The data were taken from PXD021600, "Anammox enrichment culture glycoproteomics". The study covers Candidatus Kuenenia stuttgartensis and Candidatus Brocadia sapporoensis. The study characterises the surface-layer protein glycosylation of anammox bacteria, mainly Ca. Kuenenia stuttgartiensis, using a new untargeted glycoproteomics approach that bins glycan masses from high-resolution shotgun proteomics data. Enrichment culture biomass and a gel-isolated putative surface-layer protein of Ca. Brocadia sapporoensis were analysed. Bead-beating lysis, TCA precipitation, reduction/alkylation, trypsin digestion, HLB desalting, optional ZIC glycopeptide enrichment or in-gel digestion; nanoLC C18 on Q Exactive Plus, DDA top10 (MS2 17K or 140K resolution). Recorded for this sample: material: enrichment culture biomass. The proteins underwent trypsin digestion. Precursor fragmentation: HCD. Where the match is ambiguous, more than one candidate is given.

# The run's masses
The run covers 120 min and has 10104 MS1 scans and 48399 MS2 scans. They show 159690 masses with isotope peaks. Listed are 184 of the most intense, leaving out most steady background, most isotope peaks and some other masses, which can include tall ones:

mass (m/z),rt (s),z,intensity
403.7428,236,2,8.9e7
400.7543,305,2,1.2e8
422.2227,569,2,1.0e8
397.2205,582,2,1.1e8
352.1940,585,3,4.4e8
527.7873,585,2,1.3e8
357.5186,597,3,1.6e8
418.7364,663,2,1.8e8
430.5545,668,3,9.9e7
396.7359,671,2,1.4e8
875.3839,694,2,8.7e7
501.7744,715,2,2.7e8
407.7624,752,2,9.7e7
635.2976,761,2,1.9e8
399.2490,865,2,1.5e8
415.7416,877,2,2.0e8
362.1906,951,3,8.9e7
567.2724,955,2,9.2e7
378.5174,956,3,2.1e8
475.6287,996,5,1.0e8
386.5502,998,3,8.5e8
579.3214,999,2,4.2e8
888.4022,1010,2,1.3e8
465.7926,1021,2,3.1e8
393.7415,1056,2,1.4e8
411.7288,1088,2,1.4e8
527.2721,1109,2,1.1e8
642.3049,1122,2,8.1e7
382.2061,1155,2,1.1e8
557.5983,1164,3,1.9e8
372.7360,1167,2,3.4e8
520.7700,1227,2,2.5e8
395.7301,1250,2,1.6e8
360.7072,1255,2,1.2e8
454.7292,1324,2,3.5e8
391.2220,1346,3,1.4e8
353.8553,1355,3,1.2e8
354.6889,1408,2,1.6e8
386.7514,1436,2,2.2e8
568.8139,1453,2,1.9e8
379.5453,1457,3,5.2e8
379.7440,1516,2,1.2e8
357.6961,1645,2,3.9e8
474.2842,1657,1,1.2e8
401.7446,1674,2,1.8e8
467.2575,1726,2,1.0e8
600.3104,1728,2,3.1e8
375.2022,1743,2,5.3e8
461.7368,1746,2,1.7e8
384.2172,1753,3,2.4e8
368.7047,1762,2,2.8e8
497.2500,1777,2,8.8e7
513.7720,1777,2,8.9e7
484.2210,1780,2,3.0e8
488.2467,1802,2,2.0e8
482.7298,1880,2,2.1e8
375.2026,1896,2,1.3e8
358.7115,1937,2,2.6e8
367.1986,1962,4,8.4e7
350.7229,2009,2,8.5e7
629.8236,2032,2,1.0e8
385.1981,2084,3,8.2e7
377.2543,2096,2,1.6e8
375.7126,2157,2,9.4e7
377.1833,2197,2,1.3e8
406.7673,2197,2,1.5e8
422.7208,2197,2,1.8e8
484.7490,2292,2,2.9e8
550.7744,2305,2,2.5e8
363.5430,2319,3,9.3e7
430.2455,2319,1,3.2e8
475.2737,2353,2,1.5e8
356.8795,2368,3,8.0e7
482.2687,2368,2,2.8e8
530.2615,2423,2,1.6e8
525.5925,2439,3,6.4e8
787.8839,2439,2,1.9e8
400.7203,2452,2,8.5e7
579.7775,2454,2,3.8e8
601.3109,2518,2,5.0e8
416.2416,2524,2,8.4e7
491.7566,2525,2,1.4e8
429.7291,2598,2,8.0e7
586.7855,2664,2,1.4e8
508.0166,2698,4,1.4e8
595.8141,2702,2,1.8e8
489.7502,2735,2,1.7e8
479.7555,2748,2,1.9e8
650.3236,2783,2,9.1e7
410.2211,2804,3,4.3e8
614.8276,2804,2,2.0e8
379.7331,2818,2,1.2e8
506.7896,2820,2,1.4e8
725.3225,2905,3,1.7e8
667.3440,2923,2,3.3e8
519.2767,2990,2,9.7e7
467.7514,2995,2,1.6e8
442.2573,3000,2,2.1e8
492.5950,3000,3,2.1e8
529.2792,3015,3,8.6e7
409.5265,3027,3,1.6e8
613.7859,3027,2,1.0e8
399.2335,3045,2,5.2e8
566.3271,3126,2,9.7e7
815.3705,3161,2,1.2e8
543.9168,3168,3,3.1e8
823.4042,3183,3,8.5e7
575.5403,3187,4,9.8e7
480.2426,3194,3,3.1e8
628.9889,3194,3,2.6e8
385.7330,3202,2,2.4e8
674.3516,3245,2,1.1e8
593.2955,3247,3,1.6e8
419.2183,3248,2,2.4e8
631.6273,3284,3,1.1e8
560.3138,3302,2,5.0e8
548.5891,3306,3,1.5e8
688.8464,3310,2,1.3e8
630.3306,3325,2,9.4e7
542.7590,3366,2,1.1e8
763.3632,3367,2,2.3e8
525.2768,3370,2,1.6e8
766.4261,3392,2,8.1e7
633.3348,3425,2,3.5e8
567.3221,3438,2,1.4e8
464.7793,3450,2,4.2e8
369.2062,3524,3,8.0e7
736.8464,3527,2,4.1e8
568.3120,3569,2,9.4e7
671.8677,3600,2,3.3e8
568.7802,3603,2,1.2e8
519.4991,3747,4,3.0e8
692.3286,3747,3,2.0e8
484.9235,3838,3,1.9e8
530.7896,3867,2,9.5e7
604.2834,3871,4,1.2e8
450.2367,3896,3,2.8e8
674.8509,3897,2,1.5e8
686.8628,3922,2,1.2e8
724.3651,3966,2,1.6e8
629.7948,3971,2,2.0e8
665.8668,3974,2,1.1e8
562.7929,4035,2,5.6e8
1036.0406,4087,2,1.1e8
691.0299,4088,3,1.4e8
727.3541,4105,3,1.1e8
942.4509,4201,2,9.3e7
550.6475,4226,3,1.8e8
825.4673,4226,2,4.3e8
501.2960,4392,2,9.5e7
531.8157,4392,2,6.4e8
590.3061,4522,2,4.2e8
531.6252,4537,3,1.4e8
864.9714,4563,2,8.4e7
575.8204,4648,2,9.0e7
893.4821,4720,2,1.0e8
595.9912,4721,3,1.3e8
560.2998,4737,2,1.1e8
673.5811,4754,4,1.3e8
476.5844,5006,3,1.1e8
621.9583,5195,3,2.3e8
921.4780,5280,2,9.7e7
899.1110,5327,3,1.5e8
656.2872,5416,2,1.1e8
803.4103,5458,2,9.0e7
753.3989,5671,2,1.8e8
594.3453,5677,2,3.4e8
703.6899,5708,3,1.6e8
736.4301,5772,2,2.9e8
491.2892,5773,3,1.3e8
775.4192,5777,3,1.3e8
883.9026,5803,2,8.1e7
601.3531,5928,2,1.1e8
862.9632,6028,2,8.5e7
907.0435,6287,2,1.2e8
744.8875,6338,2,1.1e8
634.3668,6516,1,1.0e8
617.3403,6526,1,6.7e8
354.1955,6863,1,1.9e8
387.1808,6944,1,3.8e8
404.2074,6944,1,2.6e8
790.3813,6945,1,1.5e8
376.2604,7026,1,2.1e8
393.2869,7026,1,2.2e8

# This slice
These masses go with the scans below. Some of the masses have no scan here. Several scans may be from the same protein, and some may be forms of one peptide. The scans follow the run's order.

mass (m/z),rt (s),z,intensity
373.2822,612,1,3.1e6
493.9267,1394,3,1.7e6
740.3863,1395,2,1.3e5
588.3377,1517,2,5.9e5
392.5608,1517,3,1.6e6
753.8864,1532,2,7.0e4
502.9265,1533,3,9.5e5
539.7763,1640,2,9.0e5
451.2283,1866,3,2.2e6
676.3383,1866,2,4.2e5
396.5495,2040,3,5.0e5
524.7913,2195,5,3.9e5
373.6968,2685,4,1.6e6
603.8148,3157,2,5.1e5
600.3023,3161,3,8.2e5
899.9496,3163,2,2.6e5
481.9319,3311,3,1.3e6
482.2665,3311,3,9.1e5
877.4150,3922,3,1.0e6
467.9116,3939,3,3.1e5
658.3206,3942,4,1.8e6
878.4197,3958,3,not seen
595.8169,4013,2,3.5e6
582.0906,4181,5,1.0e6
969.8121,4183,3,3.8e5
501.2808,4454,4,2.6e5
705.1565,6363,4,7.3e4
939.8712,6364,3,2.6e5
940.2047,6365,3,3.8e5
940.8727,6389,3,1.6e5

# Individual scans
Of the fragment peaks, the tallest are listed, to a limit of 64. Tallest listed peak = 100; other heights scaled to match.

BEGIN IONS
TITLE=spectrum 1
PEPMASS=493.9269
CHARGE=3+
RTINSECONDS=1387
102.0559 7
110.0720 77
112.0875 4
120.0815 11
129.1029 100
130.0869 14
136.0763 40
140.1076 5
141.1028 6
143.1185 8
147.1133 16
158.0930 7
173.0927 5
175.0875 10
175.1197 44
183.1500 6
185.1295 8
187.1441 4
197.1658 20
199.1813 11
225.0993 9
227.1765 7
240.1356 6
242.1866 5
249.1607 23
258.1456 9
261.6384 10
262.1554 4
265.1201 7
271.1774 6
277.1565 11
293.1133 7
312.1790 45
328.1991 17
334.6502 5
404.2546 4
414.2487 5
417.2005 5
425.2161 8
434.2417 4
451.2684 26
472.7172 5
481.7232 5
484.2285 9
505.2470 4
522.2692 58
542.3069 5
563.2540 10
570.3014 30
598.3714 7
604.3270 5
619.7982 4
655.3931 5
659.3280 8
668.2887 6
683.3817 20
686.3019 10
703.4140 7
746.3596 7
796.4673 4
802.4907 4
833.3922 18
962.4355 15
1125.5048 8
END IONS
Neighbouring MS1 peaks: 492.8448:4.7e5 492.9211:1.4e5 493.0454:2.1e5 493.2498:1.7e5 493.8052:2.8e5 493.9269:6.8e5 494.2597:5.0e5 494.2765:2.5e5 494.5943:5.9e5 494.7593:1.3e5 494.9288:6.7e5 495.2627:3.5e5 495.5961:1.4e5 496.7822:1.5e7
Interpretation: KILYESSHPYSR
Probability correct: 99%
Close rivals: none in contention
Source protein: Putative mitochondrial processing peptidase (KsCSTR_03800, Q1PXU5, Kuenenia stuttgartiensis)
Assignments: 175.1197: y(1) | 262.1554: y(2) | 425.2161: y(3) | 522.2692: y(4) | 261.6384: y(4)^2+ | 659.3280: y(5) | 746.3596: y(6) | 833.3922: y(7) | 417.2005: y(7)^2+ | 962.4355: y(8) | 481.7232: y(8)^2+ | 1125.5048: y(9) | 563.2540: y(9)^2+ | 619.7982: y(10)^2+ | 242.1866: b(2) | 158.0930: y(1)-NH3 | 505.2470: y(4)-NH3 | 472.7172: y(8)-H2O^2+ | 102.0559: imm(E) | 110.0720: imm(H) | 112.0875: imm(R-NH3) | 136.0763: imm(Y)

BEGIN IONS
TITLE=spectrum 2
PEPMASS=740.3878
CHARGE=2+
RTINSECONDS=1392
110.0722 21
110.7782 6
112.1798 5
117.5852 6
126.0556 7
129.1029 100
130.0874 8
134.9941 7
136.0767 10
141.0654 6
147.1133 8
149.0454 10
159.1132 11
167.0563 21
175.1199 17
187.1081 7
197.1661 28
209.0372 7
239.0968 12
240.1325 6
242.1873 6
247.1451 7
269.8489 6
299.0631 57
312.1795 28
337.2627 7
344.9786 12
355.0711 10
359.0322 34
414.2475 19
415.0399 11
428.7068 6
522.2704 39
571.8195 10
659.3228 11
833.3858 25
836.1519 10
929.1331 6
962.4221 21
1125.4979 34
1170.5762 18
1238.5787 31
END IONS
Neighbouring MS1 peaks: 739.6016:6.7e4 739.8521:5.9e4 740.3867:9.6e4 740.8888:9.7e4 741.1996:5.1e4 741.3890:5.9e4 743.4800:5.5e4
The same neutral mass as scan 1, in a different charge state and at about the same time. The peaks in common include that scan's b(2), y(1), y(4), y(5), y(7), y(8) and y(9).
Interpretation: KILYESSHPYSR
Probability correct: 99%
Close rivals: none in contention
Source protein: Putative mitochondrial processing peptidase (KsCSTR_03800, Q1PXU5, Kuenenia stuttgartiensis)
Assignments: 175.1199: y(1) | 522.2704: y(4) | 659.3228: y(5) | 833.3858: y(7) | 962.4221: y(8) | 1125.4979: y(9) | 1238.5787: y(10) | 242.1873: b(2) | 337.2627: b(3)-H2O | 110.0722: imm(H) | 136.0767: imm(Y)

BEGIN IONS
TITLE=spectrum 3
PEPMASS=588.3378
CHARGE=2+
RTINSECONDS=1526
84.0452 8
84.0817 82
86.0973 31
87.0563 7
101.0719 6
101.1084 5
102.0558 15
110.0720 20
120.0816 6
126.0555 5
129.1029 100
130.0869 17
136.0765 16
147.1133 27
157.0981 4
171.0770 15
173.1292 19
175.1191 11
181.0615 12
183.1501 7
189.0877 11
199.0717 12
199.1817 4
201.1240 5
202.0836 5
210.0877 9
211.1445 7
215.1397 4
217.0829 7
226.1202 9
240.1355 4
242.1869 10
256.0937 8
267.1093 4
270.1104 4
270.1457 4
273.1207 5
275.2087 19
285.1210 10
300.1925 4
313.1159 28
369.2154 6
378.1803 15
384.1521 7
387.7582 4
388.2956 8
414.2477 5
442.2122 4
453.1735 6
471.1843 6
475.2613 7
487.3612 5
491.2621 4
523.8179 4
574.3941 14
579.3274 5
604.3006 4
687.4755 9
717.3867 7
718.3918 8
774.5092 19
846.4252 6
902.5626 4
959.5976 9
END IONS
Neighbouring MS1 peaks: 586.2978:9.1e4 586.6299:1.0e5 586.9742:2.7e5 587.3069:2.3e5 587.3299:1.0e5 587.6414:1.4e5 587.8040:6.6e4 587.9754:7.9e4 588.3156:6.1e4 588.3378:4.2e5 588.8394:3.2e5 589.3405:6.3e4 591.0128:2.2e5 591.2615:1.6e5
Interpretation: ESGGASLSVLKK
Probability correct: 99%
Close rivals: none in contention
Source protein: Putative mitochondrial processing peptidase (KsCSTR_03800, Q1PXU5, Kuenenia stuttgartiensis)
Assignments: 147.1133: y(1) | 275.2087: y(2) | 388.2956: y(3) | 487.3612: y(4) | 574.3941: y(5) | 687.4755: y(6) | 774.5092: y(7) | 387.7582: y(7)^2+ | 902.5626: y(9) | 959.5976: y(10) | 523.8179: y(11)^2+ | 217.0829: b(2) | 129.1029: y(1)-H2O | 130.0869: y(1)-NH3 | 199.0717: b(2)-H2O | 256.0937: b(3)-H2O | 313.1159: b(4)-H2O | 384.1521: b(5)-H2O | 471.1843: b(6)-H2O | 102.0558: a(1) | 189.0877: a(2) | 579.3274: parent-H2O^2+ | 202.0836: int. SGG | 273.1207: int. SGGA | 300.1925: int. LSV | 84.0452: imm(E-H2O) | 84.0817: imm(K-NH3) | 86.0973: imm(L/I) | 101.1084: imm(K)

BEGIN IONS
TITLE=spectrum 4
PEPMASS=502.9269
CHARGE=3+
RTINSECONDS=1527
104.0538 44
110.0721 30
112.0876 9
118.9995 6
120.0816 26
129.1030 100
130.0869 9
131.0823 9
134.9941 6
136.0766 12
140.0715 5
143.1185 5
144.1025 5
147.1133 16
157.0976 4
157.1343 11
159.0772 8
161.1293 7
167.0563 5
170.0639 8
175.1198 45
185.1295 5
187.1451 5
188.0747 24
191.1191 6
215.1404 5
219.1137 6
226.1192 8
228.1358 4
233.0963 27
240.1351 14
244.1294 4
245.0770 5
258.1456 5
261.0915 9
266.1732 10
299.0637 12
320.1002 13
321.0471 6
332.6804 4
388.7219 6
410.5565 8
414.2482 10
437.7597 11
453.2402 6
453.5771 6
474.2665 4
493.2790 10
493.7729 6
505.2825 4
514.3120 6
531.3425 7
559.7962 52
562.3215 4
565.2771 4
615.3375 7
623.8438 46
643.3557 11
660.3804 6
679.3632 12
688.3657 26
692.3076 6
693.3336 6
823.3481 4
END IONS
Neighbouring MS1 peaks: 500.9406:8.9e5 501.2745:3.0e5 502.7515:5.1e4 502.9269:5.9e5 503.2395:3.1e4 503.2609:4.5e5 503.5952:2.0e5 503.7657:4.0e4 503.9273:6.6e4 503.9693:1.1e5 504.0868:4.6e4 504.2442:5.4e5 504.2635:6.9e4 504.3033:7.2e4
Interpretation: MEKDETIESIRR
Probability correct: 99%
Close rivals: none in contention
Source protein: Putative mitochondrial processing peptidase (KsCSTR_03800, Q1PXU5, Kuenenia stuttgartiensis)
Assignments: 175.1198: y(1) | 531.3425: y(4) | 266.1732: y(4)^2+ | 660.3804: y(5) | 437.7597: y(7)^2+ | 559.7962: y(9)^2+ | 623.8438: y(10)^2+ | 688.3657: y(11)^2+ | 261.0915: b(2) | 514.3120: y(4)-NH3 | 643.3557: y(5)-NH3 | 493.2790: y(8)-H2O^2+ | 493.7729: y(8)-NH3^2+ | 679.3632: y(11)-H2O^2+ | 233.0963: a(2) | 187.1451: int. TI-CO | 215.1404: int. TI | 240.1351: int. EK-H2O | 244.1294: int. KD | 245.0770: int. DE | 258.1456: int. EK | 104.0538: imm(M) | 112.0876: imm(R-NH3)

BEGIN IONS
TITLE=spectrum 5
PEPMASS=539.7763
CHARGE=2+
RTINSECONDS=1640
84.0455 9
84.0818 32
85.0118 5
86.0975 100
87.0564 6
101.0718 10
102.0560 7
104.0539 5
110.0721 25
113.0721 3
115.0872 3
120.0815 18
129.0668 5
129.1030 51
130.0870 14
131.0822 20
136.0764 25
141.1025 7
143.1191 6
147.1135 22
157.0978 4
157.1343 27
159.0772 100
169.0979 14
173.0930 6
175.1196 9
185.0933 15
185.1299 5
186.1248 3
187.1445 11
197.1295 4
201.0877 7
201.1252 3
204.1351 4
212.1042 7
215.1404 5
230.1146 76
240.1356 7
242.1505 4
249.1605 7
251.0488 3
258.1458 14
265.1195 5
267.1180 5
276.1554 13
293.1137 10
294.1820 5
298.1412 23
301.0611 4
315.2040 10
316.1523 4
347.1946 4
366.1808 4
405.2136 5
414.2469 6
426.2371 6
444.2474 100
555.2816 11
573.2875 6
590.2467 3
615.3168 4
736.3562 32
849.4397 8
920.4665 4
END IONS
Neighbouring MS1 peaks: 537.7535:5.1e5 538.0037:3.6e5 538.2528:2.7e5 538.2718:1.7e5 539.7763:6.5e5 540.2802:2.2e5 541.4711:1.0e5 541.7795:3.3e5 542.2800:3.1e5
Interpretation: TGAIYEPAEK
Probability correct: 99%
Close rivals: none in contention
Source protein: Putative mitochondrial processing peptidase (KsCSTR_03800, Q1PXU5, Kuenenia stuttgartiensis)
Assignments: 147.1135: y(1) | 276.1554: y(2) | 347.1946: y(3) | 444.2474: y(4) | 573.2875: y(5) | 736.3562: y(6) | 849.4397: y(7) | 159.0772: b(2) | 230.1146: b(3) | 129.1030: y(1)-H2O | 130.0870: y(1)-NH3 | 258.1458: y(2)-H2O | 426.2371: y(4)-H2O | 555.2816: y(5)-H2O | 212.1042: b(3)-H2O | 131.0822: a(2) | 101.0718: int. GA-CO | 129.0668: int. GA | 141.1025: int. PA-CO | 157.1343: int. AI-CO | 169.0979: int. PA | 173.0930: int. AE-CO | 185.1299: int. AI | 201.0877: int. AE | 242.1505: int. GAI | 265.1195: int. YE-CO | 293.1137: int. YE | 298.1412: int. EPA | 405.2136: int. GAIY | 84.0455: imm(E-H2O) | 84.0818: imm(K-NH3) | 86.0975: imm(L/I) | 102.0560: imm(E) | 136.0764: imm(Y)

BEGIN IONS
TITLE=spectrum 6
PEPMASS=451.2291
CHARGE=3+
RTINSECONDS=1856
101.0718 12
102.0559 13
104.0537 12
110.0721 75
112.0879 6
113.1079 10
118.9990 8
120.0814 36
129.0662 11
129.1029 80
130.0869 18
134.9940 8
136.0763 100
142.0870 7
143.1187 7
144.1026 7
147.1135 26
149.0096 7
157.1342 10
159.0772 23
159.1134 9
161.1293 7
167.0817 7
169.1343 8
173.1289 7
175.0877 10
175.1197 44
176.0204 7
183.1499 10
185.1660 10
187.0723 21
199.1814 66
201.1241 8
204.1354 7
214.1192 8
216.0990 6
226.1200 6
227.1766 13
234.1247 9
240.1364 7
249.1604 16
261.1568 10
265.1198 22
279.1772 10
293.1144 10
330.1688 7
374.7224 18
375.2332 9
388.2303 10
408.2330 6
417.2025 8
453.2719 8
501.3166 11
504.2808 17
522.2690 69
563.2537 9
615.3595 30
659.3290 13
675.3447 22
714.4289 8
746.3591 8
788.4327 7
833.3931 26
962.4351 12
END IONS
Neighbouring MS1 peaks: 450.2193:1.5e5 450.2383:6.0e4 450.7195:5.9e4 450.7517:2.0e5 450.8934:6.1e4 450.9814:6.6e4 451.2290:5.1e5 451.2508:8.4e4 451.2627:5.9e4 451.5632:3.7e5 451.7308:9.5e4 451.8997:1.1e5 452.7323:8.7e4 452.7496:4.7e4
Relative to scan 1, the neutral mass is about 128.09 Da lighter. Shared peaks include that scan's y(1), y(4), y(5), y(6), y(7), y(7)^2+, y(8) and y(9)^2+.
Interpretation: ILYESSHPYSR
Probability correct: 99%
Close rivals: none in contention
Source protein: Putative mitochondrial processing peptidase (KsCSTR_03800, Q1PXU5, Kuenenia stuttgartiensis)
Assignments: 175.1197: y(1) | 522.2690: y(4) | 659.3290: y(5) | 330.1688: y(5)^2+ | 746.3591: y(6) | 833.3931: y(7) | 417.2025: y(7)^2+ | 962.4351: y(8) | 563.2537: y(9)^2+ | 227.1766: b(2) | 199.1814: a(2) | 265.1198: int. YE-CO | 293.1144: int. YE | 102.0559: imm(E) | 110.0721: imm(H) | 112.0879: imm(R-NH3) | 136.0763: imm(Y)

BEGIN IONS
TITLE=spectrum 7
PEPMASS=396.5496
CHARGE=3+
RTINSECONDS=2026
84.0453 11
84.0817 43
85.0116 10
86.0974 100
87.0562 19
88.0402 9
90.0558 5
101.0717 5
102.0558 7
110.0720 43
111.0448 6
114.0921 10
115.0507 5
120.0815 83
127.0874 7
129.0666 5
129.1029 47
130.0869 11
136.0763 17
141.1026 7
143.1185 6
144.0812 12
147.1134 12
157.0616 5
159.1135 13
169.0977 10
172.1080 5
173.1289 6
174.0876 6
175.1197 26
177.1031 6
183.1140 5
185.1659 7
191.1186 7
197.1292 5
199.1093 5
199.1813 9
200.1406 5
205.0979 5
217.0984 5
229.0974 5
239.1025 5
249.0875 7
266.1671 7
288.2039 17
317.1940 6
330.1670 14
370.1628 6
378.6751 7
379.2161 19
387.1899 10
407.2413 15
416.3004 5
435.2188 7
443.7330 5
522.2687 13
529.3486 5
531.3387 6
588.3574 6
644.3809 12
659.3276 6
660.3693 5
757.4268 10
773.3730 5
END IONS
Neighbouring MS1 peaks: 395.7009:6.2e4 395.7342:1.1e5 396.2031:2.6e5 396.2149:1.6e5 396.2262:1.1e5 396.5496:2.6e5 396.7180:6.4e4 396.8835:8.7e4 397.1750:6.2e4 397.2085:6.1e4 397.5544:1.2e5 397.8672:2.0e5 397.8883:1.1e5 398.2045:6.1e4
Interpretation: NPAFPEDKIR at M+1
Probability correct: 85%
Close rivals: anything else (confidence 15%)
Source protein: Putative mitochondrial processing peptidase (KsCSTR_03800, Q1PXU5, Kuenenia stuttgartiensis)
Assignments: 175.1197: y(1) | 288.2039: y(2) | 416.3004: y(3) | 266.1671: y(4)^2+ | 660.3693: y(5) | 757.4268: y(6) | 379.2161: y(6)^2+ | 200.1406: y(3)-NH3^2+ | 87.0562: a(1) | 84.0453: imm(E-H2O) | 84.0817: imm(K-NH3) | 86.0974: imm(L/I) | 88.0402: imm(D) | 102.0558: imm(E) | 120.0815: imm(F)

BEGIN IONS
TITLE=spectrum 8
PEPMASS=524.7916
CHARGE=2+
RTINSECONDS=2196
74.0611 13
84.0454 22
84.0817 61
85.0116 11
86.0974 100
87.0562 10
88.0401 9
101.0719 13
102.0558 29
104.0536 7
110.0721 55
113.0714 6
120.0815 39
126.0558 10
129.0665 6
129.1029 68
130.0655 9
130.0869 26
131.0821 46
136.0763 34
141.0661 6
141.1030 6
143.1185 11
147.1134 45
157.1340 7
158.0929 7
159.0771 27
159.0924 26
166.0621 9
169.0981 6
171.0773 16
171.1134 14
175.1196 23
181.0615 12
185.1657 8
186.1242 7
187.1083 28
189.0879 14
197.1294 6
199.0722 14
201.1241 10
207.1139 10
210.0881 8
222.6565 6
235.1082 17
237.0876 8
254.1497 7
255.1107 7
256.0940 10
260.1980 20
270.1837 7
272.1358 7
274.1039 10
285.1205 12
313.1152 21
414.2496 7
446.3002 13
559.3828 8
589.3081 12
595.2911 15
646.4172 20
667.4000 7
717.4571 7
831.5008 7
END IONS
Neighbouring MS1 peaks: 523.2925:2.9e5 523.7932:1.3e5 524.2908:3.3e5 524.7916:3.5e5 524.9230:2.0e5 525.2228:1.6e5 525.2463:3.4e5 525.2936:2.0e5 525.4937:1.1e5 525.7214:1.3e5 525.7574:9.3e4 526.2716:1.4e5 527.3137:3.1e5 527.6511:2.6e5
Interpretation: ESGGASLSVLK at M+1
Probability correct: 99%
Close rivals: none in contention
Source protein: Putative mitochondrial processing peptidase (KsCSTR_03800, Q1PXU5, Kuenenia stuttgartiensis)
Assignments: 147.1134: y(1) | 260.1980: y(2) | 446.3002: y(4) | 559.3828: y(5) | 646.4172: y(6) | 717.4571: y(7) | 831.5008: y(9) | 274.1039: b(3) | 129.1029: y(1)-H2O | 130.0869: y(1)-NH3 | 199.0722: b(2)-H2O | 256.0940: b(3)-H2O | 313.1152: b(4)-H2O | 102.0558: a(1) | 189.0879: a(2) | 84.0454: imm(E-H2O) | 84.0817: imm(K-NH3) | 86.0974: imm(L/I)

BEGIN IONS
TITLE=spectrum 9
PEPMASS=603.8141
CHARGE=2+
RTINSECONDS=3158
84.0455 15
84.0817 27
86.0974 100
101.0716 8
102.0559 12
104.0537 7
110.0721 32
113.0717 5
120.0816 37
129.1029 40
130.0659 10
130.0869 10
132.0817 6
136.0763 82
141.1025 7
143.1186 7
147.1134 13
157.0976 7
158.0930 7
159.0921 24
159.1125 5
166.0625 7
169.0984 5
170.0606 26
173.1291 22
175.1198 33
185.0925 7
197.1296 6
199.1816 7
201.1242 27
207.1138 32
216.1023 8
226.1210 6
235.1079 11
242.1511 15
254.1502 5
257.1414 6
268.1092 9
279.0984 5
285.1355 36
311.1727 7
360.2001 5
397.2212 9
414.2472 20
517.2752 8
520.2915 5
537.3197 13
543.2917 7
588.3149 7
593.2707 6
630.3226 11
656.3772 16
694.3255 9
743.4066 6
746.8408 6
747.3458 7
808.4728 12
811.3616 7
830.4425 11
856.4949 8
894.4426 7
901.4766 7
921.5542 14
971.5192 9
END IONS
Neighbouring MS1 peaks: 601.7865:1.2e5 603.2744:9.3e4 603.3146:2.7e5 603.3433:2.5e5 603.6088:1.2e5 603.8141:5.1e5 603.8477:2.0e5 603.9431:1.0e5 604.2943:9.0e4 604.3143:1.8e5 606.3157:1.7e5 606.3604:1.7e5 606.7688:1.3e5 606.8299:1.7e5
Interpretation: AGLASLTGDVM(ox)R
Probability correct: 90%
Close rivals: none in contention
Source protein: Putative mitochondrial processing peptidase (KsCSTR_03800, Q1PXU5, Kuenenia stuttgartiensis)
Assignments: 175.1198: y(1) | 593.2707: y(5) | 694.3255: y(6) | 894.4426: y(8) | 242.1511: b(3) | 158.0930: y(1)-NH3 | 630.3226: y(6)-CH4SO | 743.4066: y(7)-CH4SO | 830.4425: y(8)-CH4SO | 901.4766: y(9)-CH4SO | 101.0716: a(2) | 86.0974: imm(L/I) | 104.0537: imm(M)

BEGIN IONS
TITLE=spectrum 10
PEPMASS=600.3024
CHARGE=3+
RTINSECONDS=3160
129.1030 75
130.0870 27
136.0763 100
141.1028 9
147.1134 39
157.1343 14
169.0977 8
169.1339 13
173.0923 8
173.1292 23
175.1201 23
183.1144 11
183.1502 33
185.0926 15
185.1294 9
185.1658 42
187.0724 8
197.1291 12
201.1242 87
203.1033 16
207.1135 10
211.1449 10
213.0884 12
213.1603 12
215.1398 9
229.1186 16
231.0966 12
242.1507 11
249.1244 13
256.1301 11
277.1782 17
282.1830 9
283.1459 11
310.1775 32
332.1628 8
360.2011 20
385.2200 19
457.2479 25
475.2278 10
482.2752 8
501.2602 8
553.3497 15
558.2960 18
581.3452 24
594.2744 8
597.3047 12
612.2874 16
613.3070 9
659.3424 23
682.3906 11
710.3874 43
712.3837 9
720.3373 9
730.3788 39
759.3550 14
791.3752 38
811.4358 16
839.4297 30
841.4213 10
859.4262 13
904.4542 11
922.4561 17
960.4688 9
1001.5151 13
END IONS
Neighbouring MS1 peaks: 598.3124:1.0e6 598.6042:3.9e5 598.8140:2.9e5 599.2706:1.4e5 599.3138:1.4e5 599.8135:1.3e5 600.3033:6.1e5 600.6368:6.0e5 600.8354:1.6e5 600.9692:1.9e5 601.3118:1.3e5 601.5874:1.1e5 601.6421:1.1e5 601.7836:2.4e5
Interpretation: LDRPVEETEATTFYK
Probability correct: 99%
Close rivals: none in contention
Source protein: DUF11 domain-containing protein (kustd1988, Q1Q072, Kuenenia stuttgartiensis)
Assignments: 147.1134: y(1) | 310.1775: y(2) | 457.2479: y(3) | 558.2960: y(4) | 659.3424: y(5) | 730.3788: y(6) | 859.4262: y(7) | 960.4688: y(8) | 229.1186: b(2) | 385.2200: b(3) | 482.2752: b(4) | 581.3452: b(5) | 710.3874: b(6) | 839.4297: b(7) | 129.1030: y(1)-H2O | 130.0870: y(1)-NH3 | 841.4213: y(7)-H2O | 922.4561: b(8)-H2O | 201.1242: a(2) | 553.3497: a(5) | 682.3906: a(6) | 811.4358: a(7) | 169.1339: int. PV-CO | 173.0923: int. AT | 185.0926: int. TT-H2O | 197.1291: int. PV | 203.1033: int. TT | 213.0884: int. ET-H2O | 231.0966: int. ET | 249.1244: int. TF | 136.0763: imm(Y)

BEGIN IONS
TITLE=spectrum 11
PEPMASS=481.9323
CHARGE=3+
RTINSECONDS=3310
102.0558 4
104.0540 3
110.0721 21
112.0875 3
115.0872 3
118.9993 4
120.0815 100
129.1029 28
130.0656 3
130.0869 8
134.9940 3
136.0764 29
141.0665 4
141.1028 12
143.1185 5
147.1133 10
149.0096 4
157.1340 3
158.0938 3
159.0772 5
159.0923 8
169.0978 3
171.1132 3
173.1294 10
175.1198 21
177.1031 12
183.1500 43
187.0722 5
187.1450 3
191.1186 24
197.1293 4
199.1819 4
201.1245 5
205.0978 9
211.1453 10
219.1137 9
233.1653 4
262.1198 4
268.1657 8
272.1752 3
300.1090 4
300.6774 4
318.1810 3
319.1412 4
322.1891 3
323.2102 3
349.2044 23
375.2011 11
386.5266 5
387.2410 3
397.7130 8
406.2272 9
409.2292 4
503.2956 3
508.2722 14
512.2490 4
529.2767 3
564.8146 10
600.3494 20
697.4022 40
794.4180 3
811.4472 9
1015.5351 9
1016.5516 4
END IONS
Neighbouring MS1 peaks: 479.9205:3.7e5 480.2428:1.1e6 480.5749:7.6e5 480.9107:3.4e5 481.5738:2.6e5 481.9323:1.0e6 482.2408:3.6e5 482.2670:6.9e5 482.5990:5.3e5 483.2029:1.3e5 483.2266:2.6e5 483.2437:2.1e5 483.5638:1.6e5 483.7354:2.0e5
Interpretation: FAPLGFNPPKAER
Probability correct: 99%
Close rivals: none in contention
Source protein: Putative mitochondrial processing peptidase (KsCSTR_03800, Q1PXU5, Kuenenia stuttgartiensis)
Assignments: 175.1198: y(1) | 375.2011: y(3) | 503.2956: y(4) | 600.3494: y(5) | 300.6774: y(5)^2+ | 697.4022: y(6) | 349.2044: y(6)^2+ | 811.4472: y(7) | 406.2272: y(7)^2+ | 1015.5351: y(9) | 508.2722: y(9)^2+ | 564.8146: y(10)^2+ | 409.2292: y(11)^3+ | 219.1137: b(2) | 158.0938: y(1)-NH3 | 794.4180: y(7)-NH3 | 397.7130: y(7)-NH3^2+ | 191.1186: a(2) | 141.1028: int. AP-CO | 143.1185: int. LG-CO | 169.0978: int. AP | 171.1132: int. LG | 177.1031: int. GF-CO | 183.1500: int. PL-CO | 205.0978: int. GF | 211.1453: int. PL | 262.1198: int. FN | 268.1657: int. PLG | 318.1810: int. LGF | 319.1412: int. GFN | 323.2102: int. PPK | 529.2767: int. PLGFN | 102.0558: imm(E) | 112.0875: imm(R-NH3) | 120.0815: imm(F)

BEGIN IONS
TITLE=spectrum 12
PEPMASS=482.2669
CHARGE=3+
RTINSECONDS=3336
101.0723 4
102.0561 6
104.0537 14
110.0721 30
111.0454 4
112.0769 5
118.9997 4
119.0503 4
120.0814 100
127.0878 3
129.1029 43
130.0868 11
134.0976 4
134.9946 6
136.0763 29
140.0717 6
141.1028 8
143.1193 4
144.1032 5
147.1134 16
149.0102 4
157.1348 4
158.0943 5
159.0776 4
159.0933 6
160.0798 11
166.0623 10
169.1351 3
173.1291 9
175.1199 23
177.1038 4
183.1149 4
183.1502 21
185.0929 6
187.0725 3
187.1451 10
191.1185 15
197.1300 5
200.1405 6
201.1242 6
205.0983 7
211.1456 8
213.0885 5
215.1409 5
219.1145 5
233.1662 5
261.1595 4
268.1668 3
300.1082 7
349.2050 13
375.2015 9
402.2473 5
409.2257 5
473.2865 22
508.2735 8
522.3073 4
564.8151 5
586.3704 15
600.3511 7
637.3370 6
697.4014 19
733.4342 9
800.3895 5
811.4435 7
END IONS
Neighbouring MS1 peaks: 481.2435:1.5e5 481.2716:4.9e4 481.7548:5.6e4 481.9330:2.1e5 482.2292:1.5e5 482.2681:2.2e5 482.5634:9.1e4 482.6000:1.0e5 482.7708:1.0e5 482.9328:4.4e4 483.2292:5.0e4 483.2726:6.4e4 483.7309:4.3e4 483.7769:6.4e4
Interpretation: FAPLGFNPPKAER at M+1
Probability correct: 99%
Close rivals: none in contention
Source protein: Putative mitochondrial processing peptidase (KsCSTR_03800, Q1PXU5, Kuenenia stuttgartiensis)
Assignments: 175.1199: y(1) | 375.2015: y(3) | 600.3511: y(5) | 697.4014: y(6) | 349.2050: y(6)^2+ | 811.4435: y(7) | 508.2735: y(9)^2+ | 564.8151: y(10)^2+ | 219.1145: b(2) | 158.0943: y(1)-NH3 | 191.1185: a(2) | 268.1668: int. PLG | 102.0561: imm(E) | 120.0814: imm(F)

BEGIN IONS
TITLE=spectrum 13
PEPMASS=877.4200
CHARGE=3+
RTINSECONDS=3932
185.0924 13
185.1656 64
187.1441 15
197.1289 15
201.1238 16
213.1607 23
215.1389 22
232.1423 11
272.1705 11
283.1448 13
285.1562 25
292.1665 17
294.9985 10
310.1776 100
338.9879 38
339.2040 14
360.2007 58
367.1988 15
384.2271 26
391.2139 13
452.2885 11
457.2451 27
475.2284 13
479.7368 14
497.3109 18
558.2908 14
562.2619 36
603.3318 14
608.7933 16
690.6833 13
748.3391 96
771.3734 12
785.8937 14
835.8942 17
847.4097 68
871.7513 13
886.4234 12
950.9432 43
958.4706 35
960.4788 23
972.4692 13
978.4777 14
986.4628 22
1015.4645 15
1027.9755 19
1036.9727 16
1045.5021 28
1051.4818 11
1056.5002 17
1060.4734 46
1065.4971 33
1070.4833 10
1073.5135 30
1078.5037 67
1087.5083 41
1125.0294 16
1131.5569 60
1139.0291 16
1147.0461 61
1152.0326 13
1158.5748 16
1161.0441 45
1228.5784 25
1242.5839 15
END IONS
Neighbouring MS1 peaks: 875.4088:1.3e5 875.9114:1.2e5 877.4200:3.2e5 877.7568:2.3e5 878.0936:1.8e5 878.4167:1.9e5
Compared with scan 10, the neutral mass is about 831.35 Da heavier. Shared peaks include scan 10's y(2), y(3), y(4) and y(8). Shifted by that mass: that scan's b(2) to 1060.4734 (b(9) here).
Interpretation: VSMQDDRLDRPVEETEATTFYK
Probability correct: 99%
Close rivals: none in contention
Source protein: DUF11 domain-containing protein (kustd1988, Q1Q072, Kuenenia stuttgartiensis)
Assignments: 310.1776: y(2) | 457.2451: y(3) | 558.2908: y(4) | 960.4788: y(8) | 785.8937: y(13)^2+ | 1060.4734: b(9) | 608.7933: b(10)^2+ | 771.3734: b(13)^2+ | 835.8942: b(14)^2+ | 886.4234: b(15)^2+ | 950.9432: b(16)^2+ | 986.4628: b(17)^2+ | 1036.9727: b(18)^2+ | 1087.5083: b(19)^2+ | 1161.0441: b(20)^2+ | 1242.5839: b(21)^2+ | 292.1665: y(2)-H2O | 1027.9755: b(18)-H2O^2+ | 1078.5037: b(19)-H2O^2+ | 1152.0326: b(20)-H2O^2+ | 871.7513: parent-NH3^3+

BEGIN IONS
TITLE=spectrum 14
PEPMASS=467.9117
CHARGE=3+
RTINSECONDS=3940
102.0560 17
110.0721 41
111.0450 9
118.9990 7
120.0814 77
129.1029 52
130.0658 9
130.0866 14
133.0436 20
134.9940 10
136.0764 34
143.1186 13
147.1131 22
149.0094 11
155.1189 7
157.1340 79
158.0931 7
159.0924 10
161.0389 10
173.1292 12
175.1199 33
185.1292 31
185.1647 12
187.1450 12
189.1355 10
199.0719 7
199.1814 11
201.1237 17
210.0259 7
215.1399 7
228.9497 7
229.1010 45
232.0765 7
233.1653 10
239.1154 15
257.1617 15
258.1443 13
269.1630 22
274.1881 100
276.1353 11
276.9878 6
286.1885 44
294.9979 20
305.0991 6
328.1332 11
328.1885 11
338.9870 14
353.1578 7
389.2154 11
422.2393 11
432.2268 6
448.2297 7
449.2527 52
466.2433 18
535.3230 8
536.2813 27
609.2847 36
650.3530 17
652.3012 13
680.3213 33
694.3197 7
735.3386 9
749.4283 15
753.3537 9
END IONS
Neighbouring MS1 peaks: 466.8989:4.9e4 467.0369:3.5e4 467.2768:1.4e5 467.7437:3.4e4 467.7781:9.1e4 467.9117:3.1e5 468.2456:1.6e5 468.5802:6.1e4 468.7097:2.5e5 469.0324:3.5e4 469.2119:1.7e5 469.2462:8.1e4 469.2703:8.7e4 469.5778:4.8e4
Interpretation: HTGGLADTIFDVR
Probability correct: 99%
Close rivals: none in contention
Source protein: Glycogen synthase (glgA, Q1Q6L2, Kuenenia stuttgartiensis)
Assignments: 175.1199: y(1) | 274.1881: y(2) | 389.2154: y(3) | 536.2813: y(4) | 239.1154: b(2) | 353.1578: b(4) | 466.2433: b(5) | 652.3012: b(7) | 753.3537: b(8) | 158.0931: y(1)-NH3 | 257.1617: y(2)-NH3 | 448.2297: b(5)-H2O | 735.3386: b(8)-H2O | 110.0721: imm(H) | 120.0814: imm(F)

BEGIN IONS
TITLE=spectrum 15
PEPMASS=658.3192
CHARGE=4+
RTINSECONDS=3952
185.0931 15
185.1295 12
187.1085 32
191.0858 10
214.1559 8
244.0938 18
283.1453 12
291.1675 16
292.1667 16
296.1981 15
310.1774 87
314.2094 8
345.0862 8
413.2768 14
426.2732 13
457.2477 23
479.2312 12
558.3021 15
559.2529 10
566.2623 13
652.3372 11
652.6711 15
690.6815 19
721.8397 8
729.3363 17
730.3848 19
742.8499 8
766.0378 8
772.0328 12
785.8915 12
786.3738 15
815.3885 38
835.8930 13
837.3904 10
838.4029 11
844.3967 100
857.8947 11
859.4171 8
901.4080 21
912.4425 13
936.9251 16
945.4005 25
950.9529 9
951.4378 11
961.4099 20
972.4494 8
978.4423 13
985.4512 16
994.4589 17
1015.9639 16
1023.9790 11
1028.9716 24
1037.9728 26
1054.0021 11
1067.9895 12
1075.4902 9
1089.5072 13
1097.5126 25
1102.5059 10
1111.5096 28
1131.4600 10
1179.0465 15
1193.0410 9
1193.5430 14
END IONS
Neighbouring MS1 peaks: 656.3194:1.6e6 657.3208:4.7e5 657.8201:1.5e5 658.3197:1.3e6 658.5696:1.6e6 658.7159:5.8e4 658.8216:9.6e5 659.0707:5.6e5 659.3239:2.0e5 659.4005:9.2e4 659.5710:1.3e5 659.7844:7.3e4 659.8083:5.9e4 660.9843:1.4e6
The same neutral mass as scan 13, at another charge and at about the same time. Recurring here: that scan's b(14)^2+, b(16)^2+, y(2), y(3), y(4) and y(13)^2+.
Interpretation: VSMQDDRLDRPVEETEATTFYK
Probability correct: 98%
Close rivals: none in contention
Source protein: DUF11 domain-containing protein (kustd1988, Q1Q072, Kuenenia stuttgartiensis)
Assignments: 310.1774: y(2) | 457.2477: y(3) | 558.3021: y(4) | 730.3848: y(6) | 859.4171: y(7) | 1089.5072: y(9) | 785.8915: y(13)^2+ | 652.3372: y(16)^3+ | 690.6815: y(17)^3+ | 815.3885: y(20)^3+ | 844.3967: y(21)^3+ | 187.1085: b(2) | 835.8930: b(14)^2+ | 950.9529: b(16)^2+ | 292.1667: y(2)-H2O | 652.6711: y(16)^3+ isotope

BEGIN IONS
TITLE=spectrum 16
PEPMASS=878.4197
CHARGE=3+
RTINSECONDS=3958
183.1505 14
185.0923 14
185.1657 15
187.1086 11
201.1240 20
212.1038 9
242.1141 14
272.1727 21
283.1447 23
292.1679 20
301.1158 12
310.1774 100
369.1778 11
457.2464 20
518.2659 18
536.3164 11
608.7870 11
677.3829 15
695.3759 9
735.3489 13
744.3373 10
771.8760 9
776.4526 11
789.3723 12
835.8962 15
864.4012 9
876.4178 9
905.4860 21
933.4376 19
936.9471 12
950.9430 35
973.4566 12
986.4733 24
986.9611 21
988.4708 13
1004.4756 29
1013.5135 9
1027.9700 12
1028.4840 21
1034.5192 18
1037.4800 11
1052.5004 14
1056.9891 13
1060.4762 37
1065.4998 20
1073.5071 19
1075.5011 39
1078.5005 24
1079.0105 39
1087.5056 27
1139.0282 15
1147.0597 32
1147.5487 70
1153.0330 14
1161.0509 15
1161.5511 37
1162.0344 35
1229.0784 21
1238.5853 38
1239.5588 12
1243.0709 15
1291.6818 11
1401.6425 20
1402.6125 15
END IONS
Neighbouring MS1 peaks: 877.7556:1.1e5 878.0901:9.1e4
Interpretation: VSMQDDRLDRPVEETEATTFYK at M+3
Probability correct: 85%
Close rivals: anything else (confidence 15%)
Source protein: DUF11 domain-containing protein (kustd1988, Q1Q072, Kuenenia stuttgartiensis)
Assignments: 310.1774: y(2) | 457.2464: y(3) | 187.1086: b(2) | 1060.4762: b(9) | 608.7870: b(10)^2+ | 835.8962: b(14)^2+ | 950.9430: b(16)^2+ | 1087.5056: b(19)^2+ | 1161.0509: b(20)^2+ | 292.1679: y(2)-H2O | 1078.5005: b(19)-H2O^2+ | 1079.0105: b(19)-H2O^2+ isotope | 1161.5511: b(20)^2+ isotope

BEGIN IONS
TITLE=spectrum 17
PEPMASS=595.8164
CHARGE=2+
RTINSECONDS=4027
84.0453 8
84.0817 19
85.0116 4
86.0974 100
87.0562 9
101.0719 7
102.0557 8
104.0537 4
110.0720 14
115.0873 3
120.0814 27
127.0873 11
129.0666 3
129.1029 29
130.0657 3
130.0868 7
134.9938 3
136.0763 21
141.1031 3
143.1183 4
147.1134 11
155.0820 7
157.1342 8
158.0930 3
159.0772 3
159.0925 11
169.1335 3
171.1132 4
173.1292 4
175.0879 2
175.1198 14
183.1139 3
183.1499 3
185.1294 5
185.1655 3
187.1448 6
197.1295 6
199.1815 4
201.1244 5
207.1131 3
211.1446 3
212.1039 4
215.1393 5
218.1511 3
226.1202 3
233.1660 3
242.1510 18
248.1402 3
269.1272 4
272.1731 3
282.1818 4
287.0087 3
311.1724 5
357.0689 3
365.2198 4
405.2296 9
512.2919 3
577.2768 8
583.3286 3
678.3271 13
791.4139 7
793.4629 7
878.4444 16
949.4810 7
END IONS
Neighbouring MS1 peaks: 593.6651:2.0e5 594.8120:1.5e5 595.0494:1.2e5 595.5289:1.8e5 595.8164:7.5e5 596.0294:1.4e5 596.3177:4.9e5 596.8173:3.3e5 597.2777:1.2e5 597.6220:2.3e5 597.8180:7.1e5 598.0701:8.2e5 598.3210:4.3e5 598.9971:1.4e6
Compared with scan 9, the neutral mass is about 16.00 Da lighter. Recurring here: that scan's b(3) and y(1). Shifted by that mass: scan 9's y(5) to 577.2768, y(6) to 678.3271, y(8) to 878.4444.
Interpretation: AGLASLTGDVMR
Probability correct: 99%
Close rivals: none in contention
Source protein: Putative mitochondrial processing peptidase (KsCSTR_03800, Q1PXU5, Kuenenia stuttgartiensis)
Assignments: 175.1198: y(1) | 405.2296: y(3) | 577.2768: y(5) | 678.3271: y(6) | 791.4139: y(7) | 878.4444: y(8) | 949.4810: y(9) | 129.0666: b(2) | 242.1510: b(3) | 158.0930: y(1)-NH3 | 101.0719: a(2) | 86.0974: imm(L/I) | 104.0537: imm(M)

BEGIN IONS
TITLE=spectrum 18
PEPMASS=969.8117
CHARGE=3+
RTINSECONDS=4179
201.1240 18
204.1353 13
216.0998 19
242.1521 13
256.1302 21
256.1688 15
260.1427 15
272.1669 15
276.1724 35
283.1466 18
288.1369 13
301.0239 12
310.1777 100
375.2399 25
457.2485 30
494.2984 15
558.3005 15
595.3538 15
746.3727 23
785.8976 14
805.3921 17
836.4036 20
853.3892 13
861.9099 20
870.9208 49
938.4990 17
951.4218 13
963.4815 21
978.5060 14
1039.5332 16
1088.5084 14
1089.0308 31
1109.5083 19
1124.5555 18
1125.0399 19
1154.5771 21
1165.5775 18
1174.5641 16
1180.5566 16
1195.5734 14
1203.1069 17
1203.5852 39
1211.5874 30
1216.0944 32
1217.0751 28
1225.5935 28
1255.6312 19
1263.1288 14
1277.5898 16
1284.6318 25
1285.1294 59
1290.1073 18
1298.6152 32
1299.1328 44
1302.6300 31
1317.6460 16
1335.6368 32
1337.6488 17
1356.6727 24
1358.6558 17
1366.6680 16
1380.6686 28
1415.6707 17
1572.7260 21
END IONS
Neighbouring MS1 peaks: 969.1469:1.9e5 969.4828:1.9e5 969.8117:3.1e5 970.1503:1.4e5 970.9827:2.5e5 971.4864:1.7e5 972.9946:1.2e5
Interpretation: FKVSMQDDRLDRPVEETEATTFYK at M+2
Probability correct: 90%
Close rivals: none in contention
Source protein: DUF11 domain-containing protein (kustd1988, Q1Q072, Kuenenia stuttgartiensis)
Assignments: 310.1777: y(2) | 457.2485: y(3) | 558.3005: y(4) | 1317.6460: y(11) | 785.8976: y(13)^2+ | 276.1724: b(2) | 375.2399: b(3) | 836.4036: b(7) | 951.4218: b(8) | 1335.6368: b(11) | 746.3727: b(12)^2+ | 1088.5084: b(18)^2+ | 1174.5641: b(20)^2+ | 1298.6152: b(22)^2+ | 1203.5852: b(10)-NH3 | 1165.5775: b(20)-H2O^2+ | 1216.0944: b(21)-H2O^2+ | 1290.1073: b(22)-NH3^2+ | 963.4815: parent-NH3^3+

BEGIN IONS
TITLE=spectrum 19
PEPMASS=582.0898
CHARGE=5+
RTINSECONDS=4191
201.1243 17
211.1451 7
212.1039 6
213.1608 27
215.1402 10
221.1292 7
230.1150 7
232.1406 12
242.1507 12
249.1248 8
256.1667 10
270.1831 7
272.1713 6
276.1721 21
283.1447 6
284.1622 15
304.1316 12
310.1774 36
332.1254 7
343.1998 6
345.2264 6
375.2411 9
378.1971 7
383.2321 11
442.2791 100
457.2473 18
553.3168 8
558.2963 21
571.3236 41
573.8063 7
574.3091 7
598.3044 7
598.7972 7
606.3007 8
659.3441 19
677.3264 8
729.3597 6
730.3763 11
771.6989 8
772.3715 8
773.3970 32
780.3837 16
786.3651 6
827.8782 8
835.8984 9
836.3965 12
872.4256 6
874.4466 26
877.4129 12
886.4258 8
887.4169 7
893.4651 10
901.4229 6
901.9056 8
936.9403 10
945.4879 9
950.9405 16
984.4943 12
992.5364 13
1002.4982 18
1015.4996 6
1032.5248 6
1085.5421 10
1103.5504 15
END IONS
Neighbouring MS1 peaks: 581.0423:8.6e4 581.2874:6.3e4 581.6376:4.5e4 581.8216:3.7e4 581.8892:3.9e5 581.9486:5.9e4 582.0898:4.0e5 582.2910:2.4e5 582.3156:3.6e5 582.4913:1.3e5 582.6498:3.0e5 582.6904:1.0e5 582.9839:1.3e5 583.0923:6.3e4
Interpretation: FKVSMQDDRLDRPVEETEATTFYK at M+1
Probability correct: 90%
Close rivals: none in contention
Source protein: DUF11 domain-containing protein (kustd1988, Q1Q072, Kuenenia stuttgartiensis)
Assignments: 310.1774: y(2) | 457.2473: y(3) | 558.2963: y(4) | 659.3441: y(5) | 730.3763: y(6) | 771.6989: y(19)^3+ | 877.4129: y(22)^3+ | 276.1721: b(2) | 375.2411: b(3) | 836.3965: b(7) | 606.3007: b(15)^3+ | 1015.4996: b(17)-NH3^2+

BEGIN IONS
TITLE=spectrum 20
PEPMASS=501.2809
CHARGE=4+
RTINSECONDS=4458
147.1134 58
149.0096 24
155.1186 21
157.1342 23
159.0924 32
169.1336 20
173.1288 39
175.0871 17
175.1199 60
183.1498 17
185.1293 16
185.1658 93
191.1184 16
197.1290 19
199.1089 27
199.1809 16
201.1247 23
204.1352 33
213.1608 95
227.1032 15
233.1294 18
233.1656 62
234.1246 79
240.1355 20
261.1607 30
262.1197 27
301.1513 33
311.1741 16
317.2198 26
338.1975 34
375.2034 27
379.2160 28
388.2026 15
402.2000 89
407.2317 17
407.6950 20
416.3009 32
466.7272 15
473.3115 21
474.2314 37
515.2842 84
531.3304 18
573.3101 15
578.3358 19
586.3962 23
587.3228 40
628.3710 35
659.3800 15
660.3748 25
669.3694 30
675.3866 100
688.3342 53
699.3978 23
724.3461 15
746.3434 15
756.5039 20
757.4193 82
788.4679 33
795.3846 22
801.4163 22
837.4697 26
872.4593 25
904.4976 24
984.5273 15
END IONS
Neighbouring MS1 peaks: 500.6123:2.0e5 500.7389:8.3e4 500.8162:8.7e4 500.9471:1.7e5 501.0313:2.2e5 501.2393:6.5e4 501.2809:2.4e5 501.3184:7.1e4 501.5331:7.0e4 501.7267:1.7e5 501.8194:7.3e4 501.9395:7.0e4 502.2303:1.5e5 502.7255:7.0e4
Interpretation: IFADVLRNPAFPEDKIR at M+1
Probability correct: 95%
Close rivals: none in contention
Source protein: Putative mitochondrial processing peptidase (KsCSTR_03800, Q1PXU5, Kuenenia stuttgartiensis)
Assignments: 175.1199: y(1) | 416.3009: y(3) | 531.3304: y(4) | 660.3748: y(5) | 757.4193: y(6) | 379.2160: y(6)^2+ | 904.4976: y(7) | 261.1607: b(2) | 659.3800: b(6) | 233.1656: a(2)

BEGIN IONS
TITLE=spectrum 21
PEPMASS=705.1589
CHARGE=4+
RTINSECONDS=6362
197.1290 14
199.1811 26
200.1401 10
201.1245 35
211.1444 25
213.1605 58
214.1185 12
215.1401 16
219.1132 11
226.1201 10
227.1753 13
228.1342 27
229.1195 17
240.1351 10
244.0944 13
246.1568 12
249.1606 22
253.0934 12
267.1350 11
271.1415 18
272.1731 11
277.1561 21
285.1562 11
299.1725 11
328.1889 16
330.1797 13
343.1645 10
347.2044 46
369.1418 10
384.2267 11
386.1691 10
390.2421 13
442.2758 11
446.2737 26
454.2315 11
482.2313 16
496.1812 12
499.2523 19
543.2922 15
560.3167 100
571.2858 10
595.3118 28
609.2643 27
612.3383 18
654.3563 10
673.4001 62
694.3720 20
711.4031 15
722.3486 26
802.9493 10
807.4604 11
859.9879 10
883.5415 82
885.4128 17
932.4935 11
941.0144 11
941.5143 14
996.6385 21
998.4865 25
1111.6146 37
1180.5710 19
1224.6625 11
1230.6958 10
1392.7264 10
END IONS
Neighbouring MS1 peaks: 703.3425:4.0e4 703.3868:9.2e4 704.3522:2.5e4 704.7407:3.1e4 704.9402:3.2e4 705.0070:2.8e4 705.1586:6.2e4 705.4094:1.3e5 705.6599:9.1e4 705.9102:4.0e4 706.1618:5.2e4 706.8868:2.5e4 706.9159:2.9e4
Interpretation: LVLDNGVILYLLENHDLPIINVTAR
Probability correct: 99%
Close rivals: none in contention
Source protein: Putative mitochondrial processing peptidase (KsCSTR_03800, Q1PXU5, Kuenenia stuttgartiensis)
Assignments: 246.1568: y(2) | 347.2044: y(3) | 446.2737: y(4) | 560.3167: y(5) | 673.4001: y(6) | 883.5415: y(8) | 442.2758: y(8)^2+ | 802.9493: y(14)^2+ | 941.0144: y(16)^2+ | 213.1605: b(2) | 612.3383: b(6) | 711.4031: b(7) | 330.1797: y(3)-NH3 | 543.2922: y(5)-NH3 | 1230.6958: y(11)-H2O | 932.4935: y(16)-NH3^2+ | 595.3118: b(6)-NH3 | 694.3720: b(7)-NH3 | 807.4604: b(8)-NH3 | 199.1811: int. IL-CO | 200.1401: int. IN-CO | 201.1245: int. VT | 211.1444: int. LP | 214.1185: int. NV | 227.1753: int. IL | 228.1342: int. IN | 229.1195: int. LD | 244.0944: int. EN | 249.1606: int. LY-CO | 253.0934: int. HD | 271.1415: int. NGV | 277.1561: int. LY | 328.1889: int. VLD | 343.1645: int. LDN | 384.2267: int. NGVI | 386.1691: int. DNGV | 390.2421: int. ILY | 496.1812: int. ENHD | 941.5143: y(16)^2+ isotope

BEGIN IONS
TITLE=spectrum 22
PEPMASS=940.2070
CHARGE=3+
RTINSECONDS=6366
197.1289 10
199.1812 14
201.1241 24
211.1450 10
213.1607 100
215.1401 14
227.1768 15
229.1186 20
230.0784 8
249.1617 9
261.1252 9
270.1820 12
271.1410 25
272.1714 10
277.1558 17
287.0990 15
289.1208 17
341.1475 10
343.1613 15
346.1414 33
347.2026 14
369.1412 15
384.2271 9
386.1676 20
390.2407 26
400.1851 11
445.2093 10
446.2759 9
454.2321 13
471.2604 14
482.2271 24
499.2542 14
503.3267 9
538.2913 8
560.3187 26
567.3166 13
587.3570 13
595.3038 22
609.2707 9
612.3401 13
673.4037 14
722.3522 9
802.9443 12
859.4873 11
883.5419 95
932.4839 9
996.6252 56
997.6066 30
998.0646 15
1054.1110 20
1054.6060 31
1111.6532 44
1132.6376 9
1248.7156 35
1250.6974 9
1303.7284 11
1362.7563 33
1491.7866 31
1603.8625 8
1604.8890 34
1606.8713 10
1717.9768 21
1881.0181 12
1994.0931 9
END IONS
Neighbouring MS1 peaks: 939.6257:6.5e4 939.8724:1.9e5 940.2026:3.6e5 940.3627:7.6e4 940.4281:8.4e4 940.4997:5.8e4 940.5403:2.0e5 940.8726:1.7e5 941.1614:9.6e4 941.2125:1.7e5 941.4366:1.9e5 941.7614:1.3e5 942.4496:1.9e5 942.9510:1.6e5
Interpretation: LVLDNGVILYLLENHDLPIINVTAR at M+1
Probability correct: 98%
Close rivals: none in contention
Source protein: Putative mitochondrial processing peptidase (KsCSTR_03800, Q1PXU5, Kuenenia stuttgartiensis)
Assignments: 347.2026: y(3) | 446.2759: y(4) | 560.3187: y(5) | 673.4037: y(6) | 883.5419: y(8) | 996.6252: y(9) | 1111.6532: y(10) | 1248.7156: y(11) | 1362.7563: y(12) | 1491.7866: y(13) | 1604.8890: y(14) | 802.9443: y(14)^2+ | 1717.9768: y(15) | 859.4873: y(15)^2+ | 1881.0181: y(16) | 1994.0931: y(17) | 1054.1110: y(18)^2+ | 213.1607: b(2) | 612.3401: b(6) | 538.2913: b(5)-NH3 | 595.3038: b(6)-NH3 | 199.1812: int. IL-CO | 201.1241: int. VT | 211.1450: int. LP | 227.1768: int. IL | 229.1186: int. LD | 230.0784: int. DN | 249.1617: int. LY-CO | 270.1820: int. GVI | 271.1410: int. NGV | 277.1558: int. LY | 287.0990: int. DNG | 343.1613: int. LDN | 384.2271: int. NGVI | 386.1676: int. DNGV | 390.2407: int. ILY | 400.1851: int. LDNG | 503.3267: int. ILYL | 1054.6060: y(18)^2+ isotope

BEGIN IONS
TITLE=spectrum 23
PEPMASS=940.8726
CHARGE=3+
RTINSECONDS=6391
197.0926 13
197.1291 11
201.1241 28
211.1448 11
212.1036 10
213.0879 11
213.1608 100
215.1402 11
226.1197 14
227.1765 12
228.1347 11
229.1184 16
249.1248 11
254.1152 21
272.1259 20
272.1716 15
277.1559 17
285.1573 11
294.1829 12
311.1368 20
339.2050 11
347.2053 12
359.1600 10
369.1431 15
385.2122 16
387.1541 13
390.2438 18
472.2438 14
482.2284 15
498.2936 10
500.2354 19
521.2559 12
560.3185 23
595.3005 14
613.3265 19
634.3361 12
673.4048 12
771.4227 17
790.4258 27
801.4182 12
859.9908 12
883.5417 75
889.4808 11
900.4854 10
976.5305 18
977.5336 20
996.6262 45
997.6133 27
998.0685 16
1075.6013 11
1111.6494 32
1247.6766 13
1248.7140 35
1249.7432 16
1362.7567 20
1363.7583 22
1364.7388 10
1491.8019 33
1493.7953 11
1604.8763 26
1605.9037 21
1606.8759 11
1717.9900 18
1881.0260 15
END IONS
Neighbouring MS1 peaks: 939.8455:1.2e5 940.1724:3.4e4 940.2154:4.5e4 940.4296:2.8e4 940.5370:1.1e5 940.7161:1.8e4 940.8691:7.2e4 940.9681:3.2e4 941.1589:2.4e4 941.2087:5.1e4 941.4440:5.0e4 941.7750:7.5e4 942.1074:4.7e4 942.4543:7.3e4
Interpretation: LVLDN(deam)GVILYLLENHDLPIINVTAR at M+2
Probability correct: 70%
Close rivals: LVLDNGVILYLLENHDLPIINVTAR at M+3 (confidence 15%)
The extra dalton could be deamidation or an isotope peak.
Source protein: Putative mitochondrial processing peptidase (KsCSTR_03800, Q1PXU5, Kuenenia stuttgartiensis)
Assignments (best match): 347.2053: y(3) | 560.3185: y(5) | 673.4048: y(6) | 883.5417: y(8) | 996.6262: y(9) | 1111.6494: y(10) | 1248.7140: y(11) | 1362.7567: y(12) | 1491.8019: y(13) | 1604.8763: y(14) | 1881.0260: y(16) | 213.1608: b(2) | 613.3265: b(6) | 272.1259: int. N(deam)GV | 385.2122: int. N(deam)GVI | 387.1541: int. DN(deam)GV | 390.2438: int. ILY | 1363.7583: y(12) isotope

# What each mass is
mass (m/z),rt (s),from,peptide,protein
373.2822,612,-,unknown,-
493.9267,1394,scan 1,KILYESSHPYSR,Putative mitochondrial processing peptidase (Q1PXU5)
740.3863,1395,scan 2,KILYESSHPYSR,Putative mitochondrial processing peptidase (Q1PXU5)
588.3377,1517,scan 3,ESGGASLSVLKK,Putative mitochondrial processing peptidase (Q1PXU5)
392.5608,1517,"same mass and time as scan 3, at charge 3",ESGGASLSVLKK,Putative mitochondrial processing peptidase (Q1PXU5)
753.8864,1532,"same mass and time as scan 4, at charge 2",MEKDETIESIRR,Putative mitochondrial processing peptidase (Q1PXU5)
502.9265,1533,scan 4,MEKDETIESIRR,Putative mitochondrial processing peptidase (Q1PXU5)
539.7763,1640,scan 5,TGAIYEPAEK,Putative mitochondrial processing peptidase (Q1PXU5)
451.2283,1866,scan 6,ILYESSHPYSR,Putative mitochondrial processing peptidase (Q1PXU5)
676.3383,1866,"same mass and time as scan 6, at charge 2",ILYESSHPYSR,Putative mitochondrial processing peptidase (Q1PXU5)
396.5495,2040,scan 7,NPAFPEDKIR at M+1,Putative mitochondrial processing peptidase (Q1PXU5)
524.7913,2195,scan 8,ESGGASLSVLK at M+1,Putative mitochondrial processing peptidase (Q1PXU5)
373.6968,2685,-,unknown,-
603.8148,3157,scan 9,AGLASLTGDVM(ox)R,Putative mitochondrial processing peptidase (Q1PXU5)
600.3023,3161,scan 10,LDRPVEETEATTFYK,DUF11 domain-containing protein (Q1Q072)
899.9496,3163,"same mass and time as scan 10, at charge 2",LDRPVEETEATTFYK,DUF11 domain-containing protein (Q1Q072)
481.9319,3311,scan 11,FAPLGFNPPKAER,Putative mitochondrial processing peptidase (Q1PXU5)
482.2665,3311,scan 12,FAPLGFNPPKAER at M+1,Putative mitochondrial processing peptidase (Q1PXU5)
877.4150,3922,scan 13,VSMQDDRLDRPVEETEATTFYK,DUF11 domain-containing protein (Q1Q072)
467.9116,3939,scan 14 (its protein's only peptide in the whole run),HTGGLADTIFDVR,glgA (rests on one peptide)
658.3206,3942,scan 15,VSMQDDRLDRPVEETEATTFYK,DUF11 domain-containing protein (Q1Q072)
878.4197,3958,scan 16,VSMQDDRLDRPVEETEATTFYK at M+3,DUF11 domain-containing protein (Q1Q072)
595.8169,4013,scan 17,AGLASLTGDVMR,Putative mitochondrial processing peptidase (Q1PXU5)
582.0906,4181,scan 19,FKVSMQDDRLDRPVEETEATTFYK at M+1,DUF11 domain-containing protein (Q1Q072)
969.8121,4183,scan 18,FKVSMQDDRLDRPVEETEATTFYK at M+2,DUF11 domain-containing protein (Q1Q072)
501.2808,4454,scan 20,IFADVLRNPAFPEDKIR at M+1,Putative mitochondrial processing peptidase (Q1PXU5)
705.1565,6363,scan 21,LVLDNGVILYLLENHDLPIINVTAR,Putative mitochondrial processing peptidase (Q1PXU5)
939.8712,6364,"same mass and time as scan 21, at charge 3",LVLDNGVILYLLENHDLPIINVTAR,Putative mitochondrial processing peptidase (Q1PXU5)
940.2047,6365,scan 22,LVLDNGVILYLLENHDLPIINVTAR at M+1,Putative mitochondrial processing peptidase (Q1PXU5)
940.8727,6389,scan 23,LVLDN(deam)GVILYLLENHDLPIINVTAR at M+2 (uncertain),Putative mitochondrial processing peptidase (Q1PXU5)

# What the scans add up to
- Scans 1, 2, 3, 4, 5, 6, 7, 8, 9, 11, 12, 17, 20, 21, 22 and 23: 11 peptides of Putative mitochondrial processing peptidase (KsCSTR_03800, Q1PXU5, Kuenenia stuttgartiensis). These scans cover residues 56-93, 96-117, 147-158, 166-194 and 209-220 of its 495 residues.
- Scans 10, 13, 15, 16, 18 and 19: 3 peptides of DUF11 domain-containing protein (kustd1988, Q1Q072, Kuenenia stuttgartiensis). These scans cover residues 515-538 of its 538 residues.